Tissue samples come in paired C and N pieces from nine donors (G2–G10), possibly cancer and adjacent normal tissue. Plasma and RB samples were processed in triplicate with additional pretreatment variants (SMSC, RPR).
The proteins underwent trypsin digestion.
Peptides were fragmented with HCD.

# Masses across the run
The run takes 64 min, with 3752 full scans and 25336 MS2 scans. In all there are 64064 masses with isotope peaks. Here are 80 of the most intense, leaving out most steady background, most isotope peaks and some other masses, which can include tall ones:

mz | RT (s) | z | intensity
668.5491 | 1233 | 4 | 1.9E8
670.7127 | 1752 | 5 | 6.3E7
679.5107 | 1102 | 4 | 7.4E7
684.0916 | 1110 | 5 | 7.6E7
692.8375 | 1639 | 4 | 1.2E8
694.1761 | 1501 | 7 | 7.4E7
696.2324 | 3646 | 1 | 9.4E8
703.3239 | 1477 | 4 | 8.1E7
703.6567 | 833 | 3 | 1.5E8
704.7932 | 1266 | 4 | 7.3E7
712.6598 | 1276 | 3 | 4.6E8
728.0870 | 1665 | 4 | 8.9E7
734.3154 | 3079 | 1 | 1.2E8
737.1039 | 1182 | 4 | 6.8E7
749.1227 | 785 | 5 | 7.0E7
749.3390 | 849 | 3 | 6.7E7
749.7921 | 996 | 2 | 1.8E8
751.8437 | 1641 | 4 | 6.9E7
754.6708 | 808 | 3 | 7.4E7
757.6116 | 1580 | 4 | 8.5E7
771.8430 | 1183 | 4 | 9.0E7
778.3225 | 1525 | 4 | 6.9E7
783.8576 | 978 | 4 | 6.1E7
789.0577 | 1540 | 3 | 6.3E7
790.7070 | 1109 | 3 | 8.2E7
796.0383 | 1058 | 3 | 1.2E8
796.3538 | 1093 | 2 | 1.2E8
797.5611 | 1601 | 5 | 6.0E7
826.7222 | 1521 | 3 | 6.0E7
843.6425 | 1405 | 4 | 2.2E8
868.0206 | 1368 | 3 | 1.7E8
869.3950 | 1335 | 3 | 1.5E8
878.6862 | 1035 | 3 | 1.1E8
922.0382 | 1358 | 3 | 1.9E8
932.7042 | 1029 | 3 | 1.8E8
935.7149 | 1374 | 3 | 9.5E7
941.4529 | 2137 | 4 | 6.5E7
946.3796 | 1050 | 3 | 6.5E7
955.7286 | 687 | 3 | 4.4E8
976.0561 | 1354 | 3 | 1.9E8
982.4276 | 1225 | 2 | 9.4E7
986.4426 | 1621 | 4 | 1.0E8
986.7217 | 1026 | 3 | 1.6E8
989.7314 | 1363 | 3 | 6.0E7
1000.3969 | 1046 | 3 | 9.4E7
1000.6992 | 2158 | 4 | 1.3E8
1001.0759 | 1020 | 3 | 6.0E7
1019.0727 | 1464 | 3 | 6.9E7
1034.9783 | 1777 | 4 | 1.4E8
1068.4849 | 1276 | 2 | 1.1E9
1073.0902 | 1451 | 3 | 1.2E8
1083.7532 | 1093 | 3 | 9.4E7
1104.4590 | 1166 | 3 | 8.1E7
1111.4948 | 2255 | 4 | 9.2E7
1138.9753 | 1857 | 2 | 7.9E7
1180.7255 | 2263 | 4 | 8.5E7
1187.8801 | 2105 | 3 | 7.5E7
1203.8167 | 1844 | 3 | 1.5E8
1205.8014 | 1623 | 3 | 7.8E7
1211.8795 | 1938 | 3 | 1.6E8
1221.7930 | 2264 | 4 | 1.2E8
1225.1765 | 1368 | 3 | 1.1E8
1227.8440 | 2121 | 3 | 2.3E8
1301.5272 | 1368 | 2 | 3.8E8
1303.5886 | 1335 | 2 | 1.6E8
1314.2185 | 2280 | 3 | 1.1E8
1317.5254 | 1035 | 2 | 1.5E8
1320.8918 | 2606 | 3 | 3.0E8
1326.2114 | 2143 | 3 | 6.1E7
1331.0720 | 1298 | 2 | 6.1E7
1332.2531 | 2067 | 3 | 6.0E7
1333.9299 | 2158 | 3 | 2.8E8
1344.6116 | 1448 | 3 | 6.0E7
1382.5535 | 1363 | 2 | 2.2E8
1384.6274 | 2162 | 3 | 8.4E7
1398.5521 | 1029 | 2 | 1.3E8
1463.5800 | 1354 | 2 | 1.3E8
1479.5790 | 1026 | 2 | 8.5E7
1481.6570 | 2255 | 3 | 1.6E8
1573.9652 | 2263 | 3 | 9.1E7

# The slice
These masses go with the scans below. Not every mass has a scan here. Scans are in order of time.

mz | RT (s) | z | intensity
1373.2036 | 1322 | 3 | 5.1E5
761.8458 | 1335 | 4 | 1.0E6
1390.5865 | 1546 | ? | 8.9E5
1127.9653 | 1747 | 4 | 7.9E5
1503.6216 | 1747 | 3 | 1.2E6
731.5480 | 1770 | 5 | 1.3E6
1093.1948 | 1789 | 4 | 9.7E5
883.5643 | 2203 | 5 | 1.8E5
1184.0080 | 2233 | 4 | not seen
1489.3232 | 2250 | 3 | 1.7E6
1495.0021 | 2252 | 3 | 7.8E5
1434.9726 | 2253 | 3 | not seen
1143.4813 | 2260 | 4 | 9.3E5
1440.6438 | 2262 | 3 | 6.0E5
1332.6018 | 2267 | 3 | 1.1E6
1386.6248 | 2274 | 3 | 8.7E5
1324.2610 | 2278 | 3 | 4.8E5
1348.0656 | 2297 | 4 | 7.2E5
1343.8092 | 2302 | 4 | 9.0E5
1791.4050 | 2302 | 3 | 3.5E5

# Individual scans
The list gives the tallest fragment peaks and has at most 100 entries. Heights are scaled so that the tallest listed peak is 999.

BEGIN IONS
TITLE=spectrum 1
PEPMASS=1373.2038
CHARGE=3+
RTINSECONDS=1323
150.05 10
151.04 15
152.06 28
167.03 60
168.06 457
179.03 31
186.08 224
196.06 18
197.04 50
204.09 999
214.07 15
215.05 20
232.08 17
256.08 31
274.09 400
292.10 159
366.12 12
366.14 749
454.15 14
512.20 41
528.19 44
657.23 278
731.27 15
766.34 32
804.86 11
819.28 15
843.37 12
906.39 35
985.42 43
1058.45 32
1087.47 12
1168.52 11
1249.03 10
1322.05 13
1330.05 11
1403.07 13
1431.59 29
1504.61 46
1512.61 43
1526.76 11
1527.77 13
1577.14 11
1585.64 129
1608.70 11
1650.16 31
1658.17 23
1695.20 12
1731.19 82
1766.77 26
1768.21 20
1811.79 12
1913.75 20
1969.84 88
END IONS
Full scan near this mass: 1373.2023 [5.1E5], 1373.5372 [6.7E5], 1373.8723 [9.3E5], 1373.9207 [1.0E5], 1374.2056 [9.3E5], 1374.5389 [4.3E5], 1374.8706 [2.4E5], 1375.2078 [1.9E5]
Peaks accounted for: no ion series assigned
Candidate: none found

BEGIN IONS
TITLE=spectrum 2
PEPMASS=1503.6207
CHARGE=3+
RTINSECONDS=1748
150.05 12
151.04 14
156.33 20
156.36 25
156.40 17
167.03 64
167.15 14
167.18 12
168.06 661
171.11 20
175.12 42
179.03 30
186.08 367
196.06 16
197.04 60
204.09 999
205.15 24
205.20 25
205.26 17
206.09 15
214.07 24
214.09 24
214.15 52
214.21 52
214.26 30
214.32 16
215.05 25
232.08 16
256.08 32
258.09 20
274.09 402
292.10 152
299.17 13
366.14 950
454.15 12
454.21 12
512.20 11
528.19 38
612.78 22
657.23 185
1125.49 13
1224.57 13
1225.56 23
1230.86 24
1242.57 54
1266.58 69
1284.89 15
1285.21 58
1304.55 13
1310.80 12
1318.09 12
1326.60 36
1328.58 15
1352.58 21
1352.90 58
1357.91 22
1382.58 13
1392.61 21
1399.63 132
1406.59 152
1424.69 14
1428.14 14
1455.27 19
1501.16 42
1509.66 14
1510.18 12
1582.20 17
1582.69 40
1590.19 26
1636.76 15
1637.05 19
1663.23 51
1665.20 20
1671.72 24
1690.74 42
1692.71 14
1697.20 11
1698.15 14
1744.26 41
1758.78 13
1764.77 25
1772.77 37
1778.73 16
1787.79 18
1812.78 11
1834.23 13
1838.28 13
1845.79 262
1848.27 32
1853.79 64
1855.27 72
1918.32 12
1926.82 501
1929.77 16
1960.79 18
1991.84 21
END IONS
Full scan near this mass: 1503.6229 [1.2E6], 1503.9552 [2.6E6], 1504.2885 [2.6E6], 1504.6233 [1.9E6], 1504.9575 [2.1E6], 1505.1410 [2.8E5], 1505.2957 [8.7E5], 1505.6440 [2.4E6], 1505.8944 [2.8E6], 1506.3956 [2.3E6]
Peaks accounted for: 175.12 (y1); 171.11 (b2); 299.17 (b3); 1424.69 (b13); 168.06 (HexNAc-2H2O); 186.08 (HexNAc-H2O); 204.09 (HexNAc); 274.09 (NeuAc-H2O); 292.10 (NeuAc); 366.14 (HexHexNAc); 512.20 (HexHexNAcFuc); 528.19 (Hex2HexNAc); 657.23 (HexHexNAcNeuAc); 1326.60 (Y1++); 1399.63 (Y1+Fuc++); 1428.14 (Y2++); 1501.16 (Y2+Fuc++); 1590.19 (Y4++)
Candidate: GLQPTLTNPGEC[Carbamidomethyl]RPN[Glycan:HexNAc4Hex5Fuc1NeuAc1]FTC[Carbamidomethyl]AC[Carbamidomethyl]R (confidence 90%)

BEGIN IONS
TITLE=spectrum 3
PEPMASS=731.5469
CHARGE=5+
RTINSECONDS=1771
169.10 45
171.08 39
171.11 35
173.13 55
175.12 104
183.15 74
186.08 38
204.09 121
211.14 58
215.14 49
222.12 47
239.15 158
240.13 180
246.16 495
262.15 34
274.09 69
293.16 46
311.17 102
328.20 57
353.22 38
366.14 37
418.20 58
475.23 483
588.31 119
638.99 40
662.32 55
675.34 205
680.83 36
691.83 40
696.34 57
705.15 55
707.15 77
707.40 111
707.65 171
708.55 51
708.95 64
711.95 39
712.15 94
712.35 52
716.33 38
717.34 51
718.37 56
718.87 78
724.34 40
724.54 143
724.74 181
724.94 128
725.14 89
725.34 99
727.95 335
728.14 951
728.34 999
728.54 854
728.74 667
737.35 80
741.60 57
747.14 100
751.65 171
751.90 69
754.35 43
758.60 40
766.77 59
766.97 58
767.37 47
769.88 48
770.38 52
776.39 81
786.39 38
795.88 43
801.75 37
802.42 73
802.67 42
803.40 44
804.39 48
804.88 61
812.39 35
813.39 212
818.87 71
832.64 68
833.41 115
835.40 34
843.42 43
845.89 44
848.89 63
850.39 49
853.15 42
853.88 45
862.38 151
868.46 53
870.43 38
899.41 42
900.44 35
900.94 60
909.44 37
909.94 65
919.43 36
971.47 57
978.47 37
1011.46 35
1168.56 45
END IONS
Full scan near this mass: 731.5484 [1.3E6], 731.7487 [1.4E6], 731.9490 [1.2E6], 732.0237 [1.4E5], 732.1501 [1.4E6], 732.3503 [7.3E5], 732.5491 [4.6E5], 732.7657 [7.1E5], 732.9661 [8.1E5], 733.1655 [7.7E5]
Peaks accounted for: 175.12 (y1); 246.16 (y2); 418.20 (y4); 475.23 (y5); 588.31 (y6); 675.34 (y7); 776.39 (y8); 833.41 (y9); 328.20 (b3); 848.89 (b15++); 769.88 (y16-H2O++); 813.39 (y17-H2O++); 870.43 (y18-NH3++); 239.15 (b2-H2O); 240.13 (b2-NH3); 311.17 (b3-NH3); 718.37 (b14-H3PO4++); 843.42 (b16-H3PO4++); 900.44 (b17-H3PO4++); 711.95 (precursor-H3PO4^5); 727.95 (precursor-H2O^5); 728.14 (precursor-NH3^5); 353.22 (int(APLA)); 712.15 (precursor-H3PO4^5 13C); 712.35 (precursor-H3PO4^5 13C2); 718.87 (b14-H3PO4++ 13C); 728.34 (precursor-NH3^5 13C); 728.54 (precursor-NH3^5 13C2); 728.74 (precursor-NH3^5 13C3); 770.38 (y16-H2O++ 13C)
Candidate: QKAPLAS[Phospho]FN[Deamidated]HSSALYSNLSGHRGSQTGTSIGGDAR (confidence 35%) / QKAPLASFNHSSALYSNLSGHRGSQT[Phospho]GTSIGGDAR at M+1 (confidence 25%) / QKAPLASFNHSSALYSNLSGHRGS[Phospho]QTGTSIGGDAR at M+1 (confidence 25%)

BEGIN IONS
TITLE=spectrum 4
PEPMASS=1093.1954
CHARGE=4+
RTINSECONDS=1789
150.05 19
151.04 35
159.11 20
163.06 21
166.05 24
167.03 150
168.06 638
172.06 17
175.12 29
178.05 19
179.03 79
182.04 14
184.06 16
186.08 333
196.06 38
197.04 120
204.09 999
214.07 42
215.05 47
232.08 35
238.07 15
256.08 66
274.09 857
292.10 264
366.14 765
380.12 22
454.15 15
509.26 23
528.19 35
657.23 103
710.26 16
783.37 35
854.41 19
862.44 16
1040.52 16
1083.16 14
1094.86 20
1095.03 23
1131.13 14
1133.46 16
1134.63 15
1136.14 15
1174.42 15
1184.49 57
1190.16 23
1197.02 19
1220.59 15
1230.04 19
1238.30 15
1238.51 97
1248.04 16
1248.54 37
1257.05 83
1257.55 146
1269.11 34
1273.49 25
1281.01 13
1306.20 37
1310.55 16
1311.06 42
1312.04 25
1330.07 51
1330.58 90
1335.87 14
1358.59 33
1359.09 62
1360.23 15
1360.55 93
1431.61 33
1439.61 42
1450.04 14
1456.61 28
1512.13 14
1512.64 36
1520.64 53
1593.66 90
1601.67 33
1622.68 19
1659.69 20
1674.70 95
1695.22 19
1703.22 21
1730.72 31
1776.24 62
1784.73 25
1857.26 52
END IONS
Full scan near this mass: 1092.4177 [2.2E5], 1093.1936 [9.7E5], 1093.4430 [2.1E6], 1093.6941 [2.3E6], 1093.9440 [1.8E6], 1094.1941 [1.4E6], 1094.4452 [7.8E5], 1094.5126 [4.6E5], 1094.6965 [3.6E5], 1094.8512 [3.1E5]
Peaks accounted for: 175.12 (y1); 1174.42 (b9); 1273.49 (b10); 1659.69 (b13); 1730.72 (b14); 168.06 (HexNAc-2H2O); 186.08 (HexNAc-H2O); 204.09 (HexNAc); 274.09 (NeuAc-H2O); 292.10 (NeuAc); 366.14 (HexHexNAc); 528.19 (Hex2HexNAc); 657.23 (HexHexNAcNeuAc); 1257.05 (Y1++); 1330.07 (Y1+Fuc++); 1358.59 (Y2++); 1431.61 (Y2+Fuc++); 1439.61 (Y3++); 1520.64 (Y4++); 1601.67 (Y5++); 1257.55 (Y1++ 13C); 1330.58 (Y1+Fuc++ 13C); 1359.09 (Y2++ 13C)
Candidate: ENSGYYYC[Carbamidomethyl]HVSLWAPGHN[Glycan:HexNAc4Hex5Fuc1NeuAc1]R (confidence 90%)

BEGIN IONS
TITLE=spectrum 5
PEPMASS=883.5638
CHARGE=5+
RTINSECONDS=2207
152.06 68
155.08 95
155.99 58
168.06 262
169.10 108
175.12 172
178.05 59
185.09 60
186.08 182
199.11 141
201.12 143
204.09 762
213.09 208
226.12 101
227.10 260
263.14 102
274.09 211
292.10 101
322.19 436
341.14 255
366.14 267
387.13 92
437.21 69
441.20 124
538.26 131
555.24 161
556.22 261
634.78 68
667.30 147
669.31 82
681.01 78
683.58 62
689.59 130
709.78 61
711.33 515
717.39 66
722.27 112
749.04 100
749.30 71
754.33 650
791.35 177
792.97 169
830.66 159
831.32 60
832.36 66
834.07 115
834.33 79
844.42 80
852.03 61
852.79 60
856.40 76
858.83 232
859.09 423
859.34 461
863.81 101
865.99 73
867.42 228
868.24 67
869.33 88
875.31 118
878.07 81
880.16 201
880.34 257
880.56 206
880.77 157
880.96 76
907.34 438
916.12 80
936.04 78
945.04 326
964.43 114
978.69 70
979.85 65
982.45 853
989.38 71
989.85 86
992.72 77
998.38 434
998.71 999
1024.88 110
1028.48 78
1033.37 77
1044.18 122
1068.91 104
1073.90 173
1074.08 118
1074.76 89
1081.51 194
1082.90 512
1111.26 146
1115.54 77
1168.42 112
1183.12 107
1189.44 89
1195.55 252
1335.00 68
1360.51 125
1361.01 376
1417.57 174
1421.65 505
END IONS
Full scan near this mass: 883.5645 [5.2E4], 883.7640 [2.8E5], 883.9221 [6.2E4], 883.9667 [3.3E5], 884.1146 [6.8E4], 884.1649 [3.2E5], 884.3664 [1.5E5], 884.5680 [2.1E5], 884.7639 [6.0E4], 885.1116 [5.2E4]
Peaks accounted for: 175.12 (y1); 322.19 (y2); 437.21 (y3); 538.26 (y4); 667.30 (y5); 754.33 (y6); 867.42 (y7); 982.45 (y8); 1081.51 (y9); 1195.55 (y10); 1421.65 (y12); 711.33 (y12++); 791.35 (y13++); 875.31 (b9); 863.81 (b16++); 989.85 (b18++); 1033.37 (b19++); 1082.90 (b20++); 722.27 (b20+++); 792.97 (b22+++); 830.66 (b23+++); 1360.51 (b25++); 907.34 (b25+++); 945.04 (b26+++); 998.38 (b27+++); 1183.12 (b32+++); 964.43 (y8-H2O); 1073.90 (b20-H2O++); 880.16 (precursor-NH3^5); 185.09 (int(PD-CO)); 199.11 (int(PE-CO)); 201.12 (int(IS)); 213.09 (int(PD)); 227.10 (int(PE)); 341.14 (int(PEN)); 387.13 (int(C[Carbamidomethyl]PE)); 441.20 (int(PDID)); 555.24 (int(PENVD)); 556.22 (int(PDIDD)); 669.31 (int(PDIDDI)); 998.71 (b27+++ 13C); 1361.01 (b25++ 13C)
Candidate: DSDGDGRGDAC[Carbamidomethyl]KDDFDHDSVPDIDDIC[Carbamidomethyl]PENVDISETDFR (confidence 99%)

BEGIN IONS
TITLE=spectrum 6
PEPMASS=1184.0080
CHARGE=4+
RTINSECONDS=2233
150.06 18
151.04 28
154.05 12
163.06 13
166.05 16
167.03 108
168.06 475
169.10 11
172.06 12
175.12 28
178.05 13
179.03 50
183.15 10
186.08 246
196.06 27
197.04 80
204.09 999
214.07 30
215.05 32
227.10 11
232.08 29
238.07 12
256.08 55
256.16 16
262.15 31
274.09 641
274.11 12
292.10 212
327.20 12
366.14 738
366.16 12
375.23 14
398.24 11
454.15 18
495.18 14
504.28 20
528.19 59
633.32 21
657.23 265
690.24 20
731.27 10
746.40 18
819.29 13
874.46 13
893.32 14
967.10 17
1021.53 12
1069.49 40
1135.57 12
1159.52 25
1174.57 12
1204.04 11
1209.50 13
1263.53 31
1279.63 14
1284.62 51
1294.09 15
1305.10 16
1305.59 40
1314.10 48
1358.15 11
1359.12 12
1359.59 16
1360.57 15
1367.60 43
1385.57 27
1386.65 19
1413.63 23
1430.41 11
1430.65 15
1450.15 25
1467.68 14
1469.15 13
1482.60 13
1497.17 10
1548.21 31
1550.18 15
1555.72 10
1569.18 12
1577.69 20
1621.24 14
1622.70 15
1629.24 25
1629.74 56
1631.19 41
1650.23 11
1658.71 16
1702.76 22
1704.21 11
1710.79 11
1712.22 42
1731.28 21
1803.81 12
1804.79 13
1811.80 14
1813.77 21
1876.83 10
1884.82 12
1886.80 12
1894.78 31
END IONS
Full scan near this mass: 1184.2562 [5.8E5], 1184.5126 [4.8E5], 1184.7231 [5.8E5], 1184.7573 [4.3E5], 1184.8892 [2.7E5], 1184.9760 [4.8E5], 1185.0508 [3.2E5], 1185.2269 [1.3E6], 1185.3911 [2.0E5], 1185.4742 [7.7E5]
Peaks accounted for: 175.12 (y1); 262.15 (y2); 375.23 (y3); 504.28 (y4); 633.32 (y5); 746.40 (y6); 874.46 (y7); 1021.53 (y8); 1135.57 (y9); 1279.63 (y11); 256.16 (b3); 327.20 (b4); 398.24 (b5); 1803.81 (y16-NH3); 168.06 (HexNAc-2H2O); 186.08 (HexNAc-H2O); 204.09 (HexNAc); 274.09 (NeuAc-H2O); 292.10 (NeuAc); 366.14 (HexHexNAc); 528.19 (Hex2HexNAc); 657.23 (HexHexNAcNeuAc); 1284.62 (Y1++); 1548.21 (Y4++); 1629.24 (Y5++); 1629.74 (Y5++ 13C)
Candidate: AALAAFNAQNN[Glycan:HexNAc4Hex6NeuAc2]GSNFQLEEISR at M+1 (confidence 90%)

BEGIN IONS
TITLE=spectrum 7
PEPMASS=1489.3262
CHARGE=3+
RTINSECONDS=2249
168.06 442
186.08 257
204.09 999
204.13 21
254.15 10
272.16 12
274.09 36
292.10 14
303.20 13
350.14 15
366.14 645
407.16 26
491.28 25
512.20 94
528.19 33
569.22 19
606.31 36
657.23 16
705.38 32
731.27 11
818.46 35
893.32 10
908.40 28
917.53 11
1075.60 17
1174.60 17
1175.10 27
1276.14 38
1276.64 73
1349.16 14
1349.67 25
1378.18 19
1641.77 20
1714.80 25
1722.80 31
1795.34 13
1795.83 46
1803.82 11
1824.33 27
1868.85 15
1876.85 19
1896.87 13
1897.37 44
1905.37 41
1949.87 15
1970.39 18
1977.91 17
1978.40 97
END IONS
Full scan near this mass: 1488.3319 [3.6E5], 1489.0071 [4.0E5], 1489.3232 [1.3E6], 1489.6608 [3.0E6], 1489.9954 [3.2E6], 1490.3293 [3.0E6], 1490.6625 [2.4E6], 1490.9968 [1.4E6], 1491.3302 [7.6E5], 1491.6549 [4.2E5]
Peaks accounted for: 204.13 (y2); 303.20 (y3); 491.28 (y5); 606.31 (y6); 705.38 (y7); 818.46 (y8); 917.53 (y9); 1075.60 (y11); 272.16 (b3); 254.15 (b3-H2O); 168.06 (HexNAc-2H2O); 186.08 (HexNAc-H2O); 204.09 (HexNAc); 366.14 (HexHexNAc); 512.20 (HexHexNAcFuc); 528.19 (Hex2HexNAc); 1174.60 (Y0++); 1276.14 (Y1++); 1349.16 (Y1+Fuc++); 1175.10 (Y0++ 13C); 1276.64 (Y1++ 13C); 1349.67 (Y1+Fuc++ 13C)
Candidate: GLTLQNSQWMNGTVIVDSTVGK plus an N-glycan near 2118 Da; its composition is open (confidence 90%)

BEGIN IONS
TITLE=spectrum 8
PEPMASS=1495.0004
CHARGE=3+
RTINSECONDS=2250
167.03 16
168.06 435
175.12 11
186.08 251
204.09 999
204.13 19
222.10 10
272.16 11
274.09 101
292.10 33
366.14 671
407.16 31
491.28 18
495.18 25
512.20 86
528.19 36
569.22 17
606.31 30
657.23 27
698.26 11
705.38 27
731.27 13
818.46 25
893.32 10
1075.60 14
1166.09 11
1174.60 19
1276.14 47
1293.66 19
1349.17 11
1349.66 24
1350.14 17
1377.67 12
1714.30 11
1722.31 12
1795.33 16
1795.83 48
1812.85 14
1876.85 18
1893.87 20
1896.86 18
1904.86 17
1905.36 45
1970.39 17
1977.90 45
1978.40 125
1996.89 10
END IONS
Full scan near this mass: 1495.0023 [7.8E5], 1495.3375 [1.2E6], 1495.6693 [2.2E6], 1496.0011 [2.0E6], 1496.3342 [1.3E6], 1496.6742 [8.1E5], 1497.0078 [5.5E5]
Peaks accounted for: 204.13 (y2); 491.28 (y5); 606.31 (y6); 705.38 (y7); 818.46 (y8); 1075.60 (y11); 272.16 (b3); 168.06 (HexNAc-2H2O); 186.08 (HexNAc-H2O); 204.09 (HexNAc); 366.14 (HexHexNAc); 512.20 (HexHexNAcFuc); 528.19 (Hex2HexNAc); 1174.60 (Y0++); 1276.14 (Y1++); 1349.17 (Y1+Fuc++); 1377.67 (Y2++); 1349.66 (Y1+Fuc++ 13C)
Candidate: GLTLQNSQWMNGTVIVDSTVGK, glycosylated (about 2134 Da of glycan, composition uncertain), taking the precursor as the M+1 isotope peak (confidence 90%)

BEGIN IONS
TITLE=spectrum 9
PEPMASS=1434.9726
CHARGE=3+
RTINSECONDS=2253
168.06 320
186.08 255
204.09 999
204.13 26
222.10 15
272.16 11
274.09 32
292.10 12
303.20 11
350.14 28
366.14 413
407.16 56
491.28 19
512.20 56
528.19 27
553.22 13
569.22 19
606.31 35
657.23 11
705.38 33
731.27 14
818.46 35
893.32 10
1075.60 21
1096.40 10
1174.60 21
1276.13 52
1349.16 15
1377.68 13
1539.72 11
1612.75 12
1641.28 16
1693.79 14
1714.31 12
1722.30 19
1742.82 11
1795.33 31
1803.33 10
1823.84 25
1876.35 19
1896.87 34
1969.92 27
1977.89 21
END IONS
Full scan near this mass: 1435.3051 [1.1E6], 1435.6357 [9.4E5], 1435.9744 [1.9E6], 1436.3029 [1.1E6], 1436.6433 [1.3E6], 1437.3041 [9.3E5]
Peaks accounted for: 204.13 (y2); 303.20 (y3); 491.28 (y5); 606.31 (y6); 705.38 (y7); 818.46 (y8); 1075.60 (y11); 272.16 (b3); 168.06 (HexNAc-2H2O); 186.08 (HexNAc-H2O); 204.09 (HexNAc); 274.09 (NeuAc-H2O); 292.10 (NeuAc); 366.14 (HexHexNAc); 528.19 (Hex2HexNAc); 657.23 (HexHexNAcNeuAc); 1174.60 (Y0++); 1276.13 (Y1++); 1377.68 (Y2++); 1539.72 (Y4++)
Candidate: GLTLQNSQWMNGTVIVDSTVGK with an N-glycan of about 1955 Da, composition not settled (confidence 90%)

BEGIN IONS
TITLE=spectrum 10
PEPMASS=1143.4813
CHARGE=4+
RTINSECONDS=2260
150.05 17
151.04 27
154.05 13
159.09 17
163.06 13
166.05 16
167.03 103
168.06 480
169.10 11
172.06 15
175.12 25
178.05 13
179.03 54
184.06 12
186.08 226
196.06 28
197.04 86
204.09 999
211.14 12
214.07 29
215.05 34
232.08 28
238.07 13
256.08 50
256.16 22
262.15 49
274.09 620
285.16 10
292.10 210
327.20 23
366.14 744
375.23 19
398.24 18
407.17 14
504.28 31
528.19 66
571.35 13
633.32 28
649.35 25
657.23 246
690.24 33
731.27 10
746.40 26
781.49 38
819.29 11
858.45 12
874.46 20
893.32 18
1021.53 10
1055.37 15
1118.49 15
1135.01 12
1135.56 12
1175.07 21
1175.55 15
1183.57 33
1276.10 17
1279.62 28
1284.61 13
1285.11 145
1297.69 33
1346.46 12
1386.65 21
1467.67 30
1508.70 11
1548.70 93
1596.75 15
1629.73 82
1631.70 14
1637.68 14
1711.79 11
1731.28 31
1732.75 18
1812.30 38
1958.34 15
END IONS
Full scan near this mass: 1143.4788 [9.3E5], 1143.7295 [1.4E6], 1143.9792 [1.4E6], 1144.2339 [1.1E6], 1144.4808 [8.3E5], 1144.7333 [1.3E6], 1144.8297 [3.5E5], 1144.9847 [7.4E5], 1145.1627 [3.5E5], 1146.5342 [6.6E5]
Peaks accounted for: no ion series assigned
Candidate: unassigned

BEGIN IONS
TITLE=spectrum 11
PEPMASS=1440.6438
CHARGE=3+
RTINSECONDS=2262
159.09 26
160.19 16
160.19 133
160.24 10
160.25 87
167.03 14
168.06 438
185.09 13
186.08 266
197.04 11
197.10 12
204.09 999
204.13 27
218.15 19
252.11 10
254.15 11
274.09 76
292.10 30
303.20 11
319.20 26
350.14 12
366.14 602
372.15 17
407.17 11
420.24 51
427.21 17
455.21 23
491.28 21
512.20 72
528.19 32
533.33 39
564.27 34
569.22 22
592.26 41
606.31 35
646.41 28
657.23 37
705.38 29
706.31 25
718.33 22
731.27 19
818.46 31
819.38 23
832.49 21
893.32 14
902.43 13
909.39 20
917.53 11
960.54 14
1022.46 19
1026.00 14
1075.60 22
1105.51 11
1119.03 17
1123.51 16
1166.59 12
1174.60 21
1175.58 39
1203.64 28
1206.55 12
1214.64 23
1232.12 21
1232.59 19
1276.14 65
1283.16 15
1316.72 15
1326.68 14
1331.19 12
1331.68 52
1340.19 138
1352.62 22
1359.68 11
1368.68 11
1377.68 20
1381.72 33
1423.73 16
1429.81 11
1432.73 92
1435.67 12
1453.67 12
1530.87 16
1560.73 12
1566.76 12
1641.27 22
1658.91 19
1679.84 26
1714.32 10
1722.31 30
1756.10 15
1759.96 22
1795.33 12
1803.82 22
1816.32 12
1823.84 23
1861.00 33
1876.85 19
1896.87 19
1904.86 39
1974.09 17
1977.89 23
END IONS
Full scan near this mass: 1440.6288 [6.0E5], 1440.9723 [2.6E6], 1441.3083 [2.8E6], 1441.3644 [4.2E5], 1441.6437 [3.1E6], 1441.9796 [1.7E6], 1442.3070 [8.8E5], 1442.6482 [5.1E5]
Peaks accounted for: 204.13 (y2); 303.20 (y3); 491.28 (y5); 606.31 (y6); 705.38 (y7); 818.46 (y8); 917.53 (y9); 1075.60 (y11); 254.15 (b3-H2O); 168.06 (HexNAc-2H2O); 186.08 (HexNAc-H2O); 204.09 (HexNAc); 366.14 (HexHexNAc); 512.20 (HexHexNAcFuc); 528.19 (Hex2HexNAc); 1174.60 (Y0++); 1276.14 (Y1++); 1377.68 (Y2++); 159.09 (imm(W))
Candidate: GLTLQNSQWMNGTVIVDSTVGK with an N-glycan of about 1972 Da, composition not settled (confidence 90%)

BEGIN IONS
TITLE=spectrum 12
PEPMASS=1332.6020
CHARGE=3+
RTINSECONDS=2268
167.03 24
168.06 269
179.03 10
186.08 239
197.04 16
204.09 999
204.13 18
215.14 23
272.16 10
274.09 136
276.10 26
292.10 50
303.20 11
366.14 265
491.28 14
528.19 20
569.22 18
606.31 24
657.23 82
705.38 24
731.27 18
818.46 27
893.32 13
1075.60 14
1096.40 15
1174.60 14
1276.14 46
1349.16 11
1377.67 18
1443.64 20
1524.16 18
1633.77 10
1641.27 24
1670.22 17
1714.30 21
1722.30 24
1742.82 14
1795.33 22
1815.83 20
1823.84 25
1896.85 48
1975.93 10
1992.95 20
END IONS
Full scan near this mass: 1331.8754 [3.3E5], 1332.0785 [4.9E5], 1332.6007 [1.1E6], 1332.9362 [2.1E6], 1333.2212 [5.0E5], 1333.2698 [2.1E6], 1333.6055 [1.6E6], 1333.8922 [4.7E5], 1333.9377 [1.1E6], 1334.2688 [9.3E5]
Peaks accounted for: 204.13 (y2); 303.20 (y3); 491.28 (y5); 606.31 (y6); 705.38 (y7); 818.46 (y8); 1075.60 (y11); 272.16 (b3); 168.06 (HexNAc-2H2O); 186.08 (HexNAc-H2O); 204.09 (HexNAc); 366.14 (HexHexNAc); 528.19 (Hex2HexNAc); 1174.60 (Y0++); 1276.14 (Y1++); 1349.16 (Y1+Fuc++); 1377.67 (Y2++); 215.14 (int(LT))
Candidate: GLTLQNSQWMNGTVIVDSTVGK plus an N-glycan near 1648 Da; its composition is open (confidence 90%)

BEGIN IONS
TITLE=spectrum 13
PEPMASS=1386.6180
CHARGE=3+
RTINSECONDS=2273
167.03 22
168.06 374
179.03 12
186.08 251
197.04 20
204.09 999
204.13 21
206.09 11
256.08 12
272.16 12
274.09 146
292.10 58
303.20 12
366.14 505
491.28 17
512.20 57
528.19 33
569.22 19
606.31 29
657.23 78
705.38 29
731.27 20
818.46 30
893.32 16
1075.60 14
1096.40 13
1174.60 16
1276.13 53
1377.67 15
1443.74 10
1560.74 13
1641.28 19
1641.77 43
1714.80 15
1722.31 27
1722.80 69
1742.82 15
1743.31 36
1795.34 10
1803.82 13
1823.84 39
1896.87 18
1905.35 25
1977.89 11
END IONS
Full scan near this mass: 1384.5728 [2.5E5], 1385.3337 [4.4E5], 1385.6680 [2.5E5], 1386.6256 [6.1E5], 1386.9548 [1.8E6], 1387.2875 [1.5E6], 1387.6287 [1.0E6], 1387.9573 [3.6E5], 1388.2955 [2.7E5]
Peaks accounted for: 204.13 (y2); 303.20 (y3); 491.28 (y5); 606.31 (y6); 705.38 (y7); 818.46 (y8); 1075.60 (y11); 272.16 (b3); 168.06 (HexNAc-2H2O); 186.08 (HexNAc-H2O); 204.09 (HexNAc); 366.14 (HexHexNAc); 512.20 (HexHexNAcFuc); 528.19 (Hex2HexNAc); 1174.60 (Y0++); 1276.13 (Y1++); 1377.67 (Y2++)
Candidate: GLTLQNSQWMNGTVIVDSTVGK, glycosylated (about 1810 Da of glycan, composition uncertain) (confidence 90%)

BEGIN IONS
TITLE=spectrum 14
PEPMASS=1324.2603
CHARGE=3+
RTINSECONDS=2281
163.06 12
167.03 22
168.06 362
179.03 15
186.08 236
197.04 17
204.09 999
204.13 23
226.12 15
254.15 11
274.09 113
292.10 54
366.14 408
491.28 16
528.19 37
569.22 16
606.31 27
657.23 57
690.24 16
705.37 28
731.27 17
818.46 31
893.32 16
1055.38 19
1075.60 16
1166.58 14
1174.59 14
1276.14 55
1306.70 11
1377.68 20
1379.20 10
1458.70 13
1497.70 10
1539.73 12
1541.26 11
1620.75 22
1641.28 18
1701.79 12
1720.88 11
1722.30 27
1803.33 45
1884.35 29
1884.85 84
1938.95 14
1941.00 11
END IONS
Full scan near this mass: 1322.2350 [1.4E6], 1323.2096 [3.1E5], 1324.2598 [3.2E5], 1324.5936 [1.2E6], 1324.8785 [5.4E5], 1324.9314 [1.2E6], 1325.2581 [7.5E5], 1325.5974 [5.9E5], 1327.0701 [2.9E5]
Peaks accounted for: 204.13 (y2); 491.28 (y5); 606.31 (y6); 705.37 (y7); 818.46 (y8); 1075.60 (y11); 254.15 (b3-H2O); 168.06 (HexNAc-2H2O); 186.08 (HexNAc-H2O); 204.09 (HexNAc); 366.14 (HexHexNAc); 528.19 (Hex2HexNAc); 1174.59 (Y0++); 1276.14 (Y1++); 1377.68 (Y2++); 1458.70 (Y3++); 1539.73 (Y4++); 1620.75 (Y5++)
Candidate: GLTLQNSQWMNGTVIVDSTVGK carrying about 1623 Da of N-glycan of unsettled composition (confidence 90%)

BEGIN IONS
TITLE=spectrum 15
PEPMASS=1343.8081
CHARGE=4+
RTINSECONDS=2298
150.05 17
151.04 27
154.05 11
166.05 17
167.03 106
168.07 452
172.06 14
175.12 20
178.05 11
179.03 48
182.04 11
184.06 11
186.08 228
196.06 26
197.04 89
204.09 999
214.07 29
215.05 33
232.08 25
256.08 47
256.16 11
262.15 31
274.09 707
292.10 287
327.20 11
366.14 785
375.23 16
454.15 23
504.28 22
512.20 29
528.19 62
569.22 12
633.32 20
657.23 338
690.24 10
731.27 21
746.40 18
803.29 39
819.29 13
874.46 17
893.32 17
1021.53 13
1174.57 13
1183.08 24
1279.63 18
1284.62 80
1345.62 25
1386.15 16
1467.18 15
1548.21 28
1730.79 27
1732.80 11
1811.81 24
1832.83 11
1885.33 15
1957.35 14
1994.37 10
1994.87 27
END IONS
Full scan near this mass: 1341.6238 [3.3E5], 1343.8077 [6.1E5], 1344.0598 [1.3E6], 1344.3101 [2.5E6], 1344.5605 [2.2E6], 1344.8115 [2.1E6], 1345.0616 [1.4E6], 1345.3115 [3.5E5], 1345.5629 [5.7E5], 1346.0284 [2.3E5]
Peaks accounted for: 175.12 (y1); 262.15 (y2); 375.23 (y3); 504.28 (y4); 633.32 (y5); 746.40 (y6); 874.46 (y7); 1021.53 (y8); 1279.63 (y11); 256.16 (b3); 327.20 (b4); 168.07 (HexNAc-2H2O); 186.08 (HexNAc-H2O); 204.09 (HexNAc); 274.09 (NeuAc-H2O); 292.10 (NeuAc); 366.14 (HexHexNAc); 512.20 (HexHexNAcFuc); 528.19 (Hex2HexNAc); 657.23 (HexHexNAcNeuAc); 1183.08 (Y0++); 1284.62 (Y1++); 1386.15 (Y2++); 1467.18 (Y3++); 1548.21 (Y4++)
Candidate: AALAAFNAQNN[Glycan:HexNAc5Hex6Fuc1NeuAc3]GSNFQLEEISR (confidence 90%)

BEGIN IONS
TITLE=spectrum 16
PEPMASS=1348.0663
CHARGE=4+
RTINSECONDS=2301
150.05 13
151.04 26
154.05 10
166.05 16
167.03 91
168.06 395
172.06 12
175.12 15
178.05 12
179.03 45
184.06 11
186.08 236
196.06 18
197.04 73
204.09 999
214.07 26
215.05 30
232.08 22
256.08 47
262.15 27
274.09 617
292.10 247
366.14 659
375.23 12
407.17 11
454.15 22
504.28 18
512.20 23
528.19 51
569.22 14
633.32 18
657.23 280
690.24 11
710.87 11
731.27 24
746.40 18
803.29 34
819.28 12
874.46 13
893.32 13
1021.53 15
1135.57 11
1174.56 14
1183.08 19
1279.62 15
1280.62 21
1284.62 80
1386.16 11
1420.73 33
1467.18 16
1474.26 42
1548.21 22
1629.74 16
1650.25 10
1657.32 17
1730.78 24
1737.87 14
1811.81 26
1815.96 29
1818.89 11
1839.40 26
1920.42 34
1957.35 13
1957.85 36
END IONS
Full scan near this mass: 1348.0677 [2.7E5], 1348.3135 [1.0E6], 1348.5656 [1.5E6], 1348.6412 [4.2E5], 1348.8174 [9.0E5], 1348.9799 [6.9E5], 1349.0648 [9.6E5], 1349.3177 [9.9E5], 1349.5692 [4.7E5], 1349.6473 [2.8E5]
Peaks accounted for: 175.12 (y1); 262.15 (y2); 375.23 (y3); 504.28 (y4); 633.32 (y5); 746.40 (y6); 874.46 (y7); 1021.53 (y8); 1135.57 (y9); 1279.62 (y11); 168.06 (HexNAc-2H2O); 186.08 (HexNAc-H2O); 204.09 (HexNAc); 274.09 (NeuAc-H2O); 292.10 (NeuAc); 366.14 (HexHexNAc); 512.20 (HexHexNAcFuc); 528.19 (Hex2HexNAc); 657.23 (HexHexNAcNeuAc); 1183.08 (Y0++); 1284.62 (Y1++); 1386.16 (Y2++); 1467.18 (Y3++); 1548.21 (Y4++); 1280.62 (y11 13C)
Candidate: AALAAFNAQNNGSNFQLEEISR plus an N-glycan near 3024 Da; its composition is open (confidence 90%)

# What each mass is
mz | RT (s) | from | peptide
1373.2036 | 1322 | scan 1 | unknown
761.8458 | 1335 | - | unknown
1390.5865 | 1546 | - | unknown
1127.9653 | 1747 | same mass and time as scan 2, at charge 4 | GLQPTLTNPGEC[Carbamidomethyl]RPN[Glycan:HexNAc4Hex5Fuc1NeuAc1]FTC[Carbamidomethyl]AC[Carbamidomethyl]R
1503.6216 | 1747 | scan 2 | GLQPTLTNPGEC[Carbamidomethyl]RPN[Glycan:HexNAc4Hex5Fuc1NeuAc1]FTC[Carbamidomethyl]AC[Carbamidomethyl]R
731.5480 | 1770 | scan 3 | QKAPLAS[Phospho]FN[Deamidated]HSSALYSNLSGHRGSQTGTSIGGDAR (modification uncertain)
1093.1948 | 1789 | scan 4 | ENSGYYYC[Carbamidomethyl]HVSLWAPGHN[Glycan:HexNAc4Hex5Fuc1NeuAc1]R
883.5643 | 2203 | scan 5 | DSDGDGRGDAC[Carbamidomethyl]KDDFDHDSVPDIDDIC[Carbamidomethyl]PENVDISETDFR
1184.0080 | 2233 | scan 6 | AALAAFNAQNN[Glycan:HexNAc4Hex6NeuAc2]GSNFQLEEISR at M+1
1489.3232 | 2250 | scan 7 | GLTLQNSQWMNGTVIVDSTVGK with an N-glycan of about 2118 Da, composition not settled
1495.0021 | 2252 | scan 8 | GLTLQNSQWMNGTVIVDSTVGK carrying about 2134 Da of N-glycan of unsettled composition, taking the precursor as the M+1 isotope peak
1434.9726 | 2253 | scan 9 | GLTLQNSQWMNGTVIVDSTVGK with an N-glycan of about 1955 Da, composition not settled
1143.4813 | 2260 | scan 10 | unknown
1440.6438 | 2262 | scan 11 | GLTLQNSQWMNGTVIVDSTVGK carrying about 1972 Da of N-glycan of unsettled composition
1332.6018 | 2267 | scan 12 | GLTLQNSQWMNGTVIVDSTVGK, glycosylated (about 1648 Da of glycan, composition uncertain)
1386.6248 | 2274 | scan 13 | GLTLQNSQWMNGTVIVDSTVGK plus an N-glycan near 1810 Da; its composition is open
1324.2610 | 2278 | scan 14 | GLTLQNSQWMNGTVIVDSTVGK carrying about 1623 Da of N-glycan of unsettled composition
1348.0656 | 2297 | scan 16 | AALAAFNAQNNGSNFQLEEISR, glycosylated (about 3024 Da of glycan, composition uncertain)
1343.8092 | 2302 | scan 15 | AALAAFNAQNN[Glycan:HexNAc5Hex6Fuc1NeuAc3]GSNFQLEEISR
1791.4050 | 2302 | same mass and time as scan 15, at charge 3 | AALAAFNAQNN[Glycan:HexNAc5Hex6Fuc1NeuAc3]GSNFQLEEISR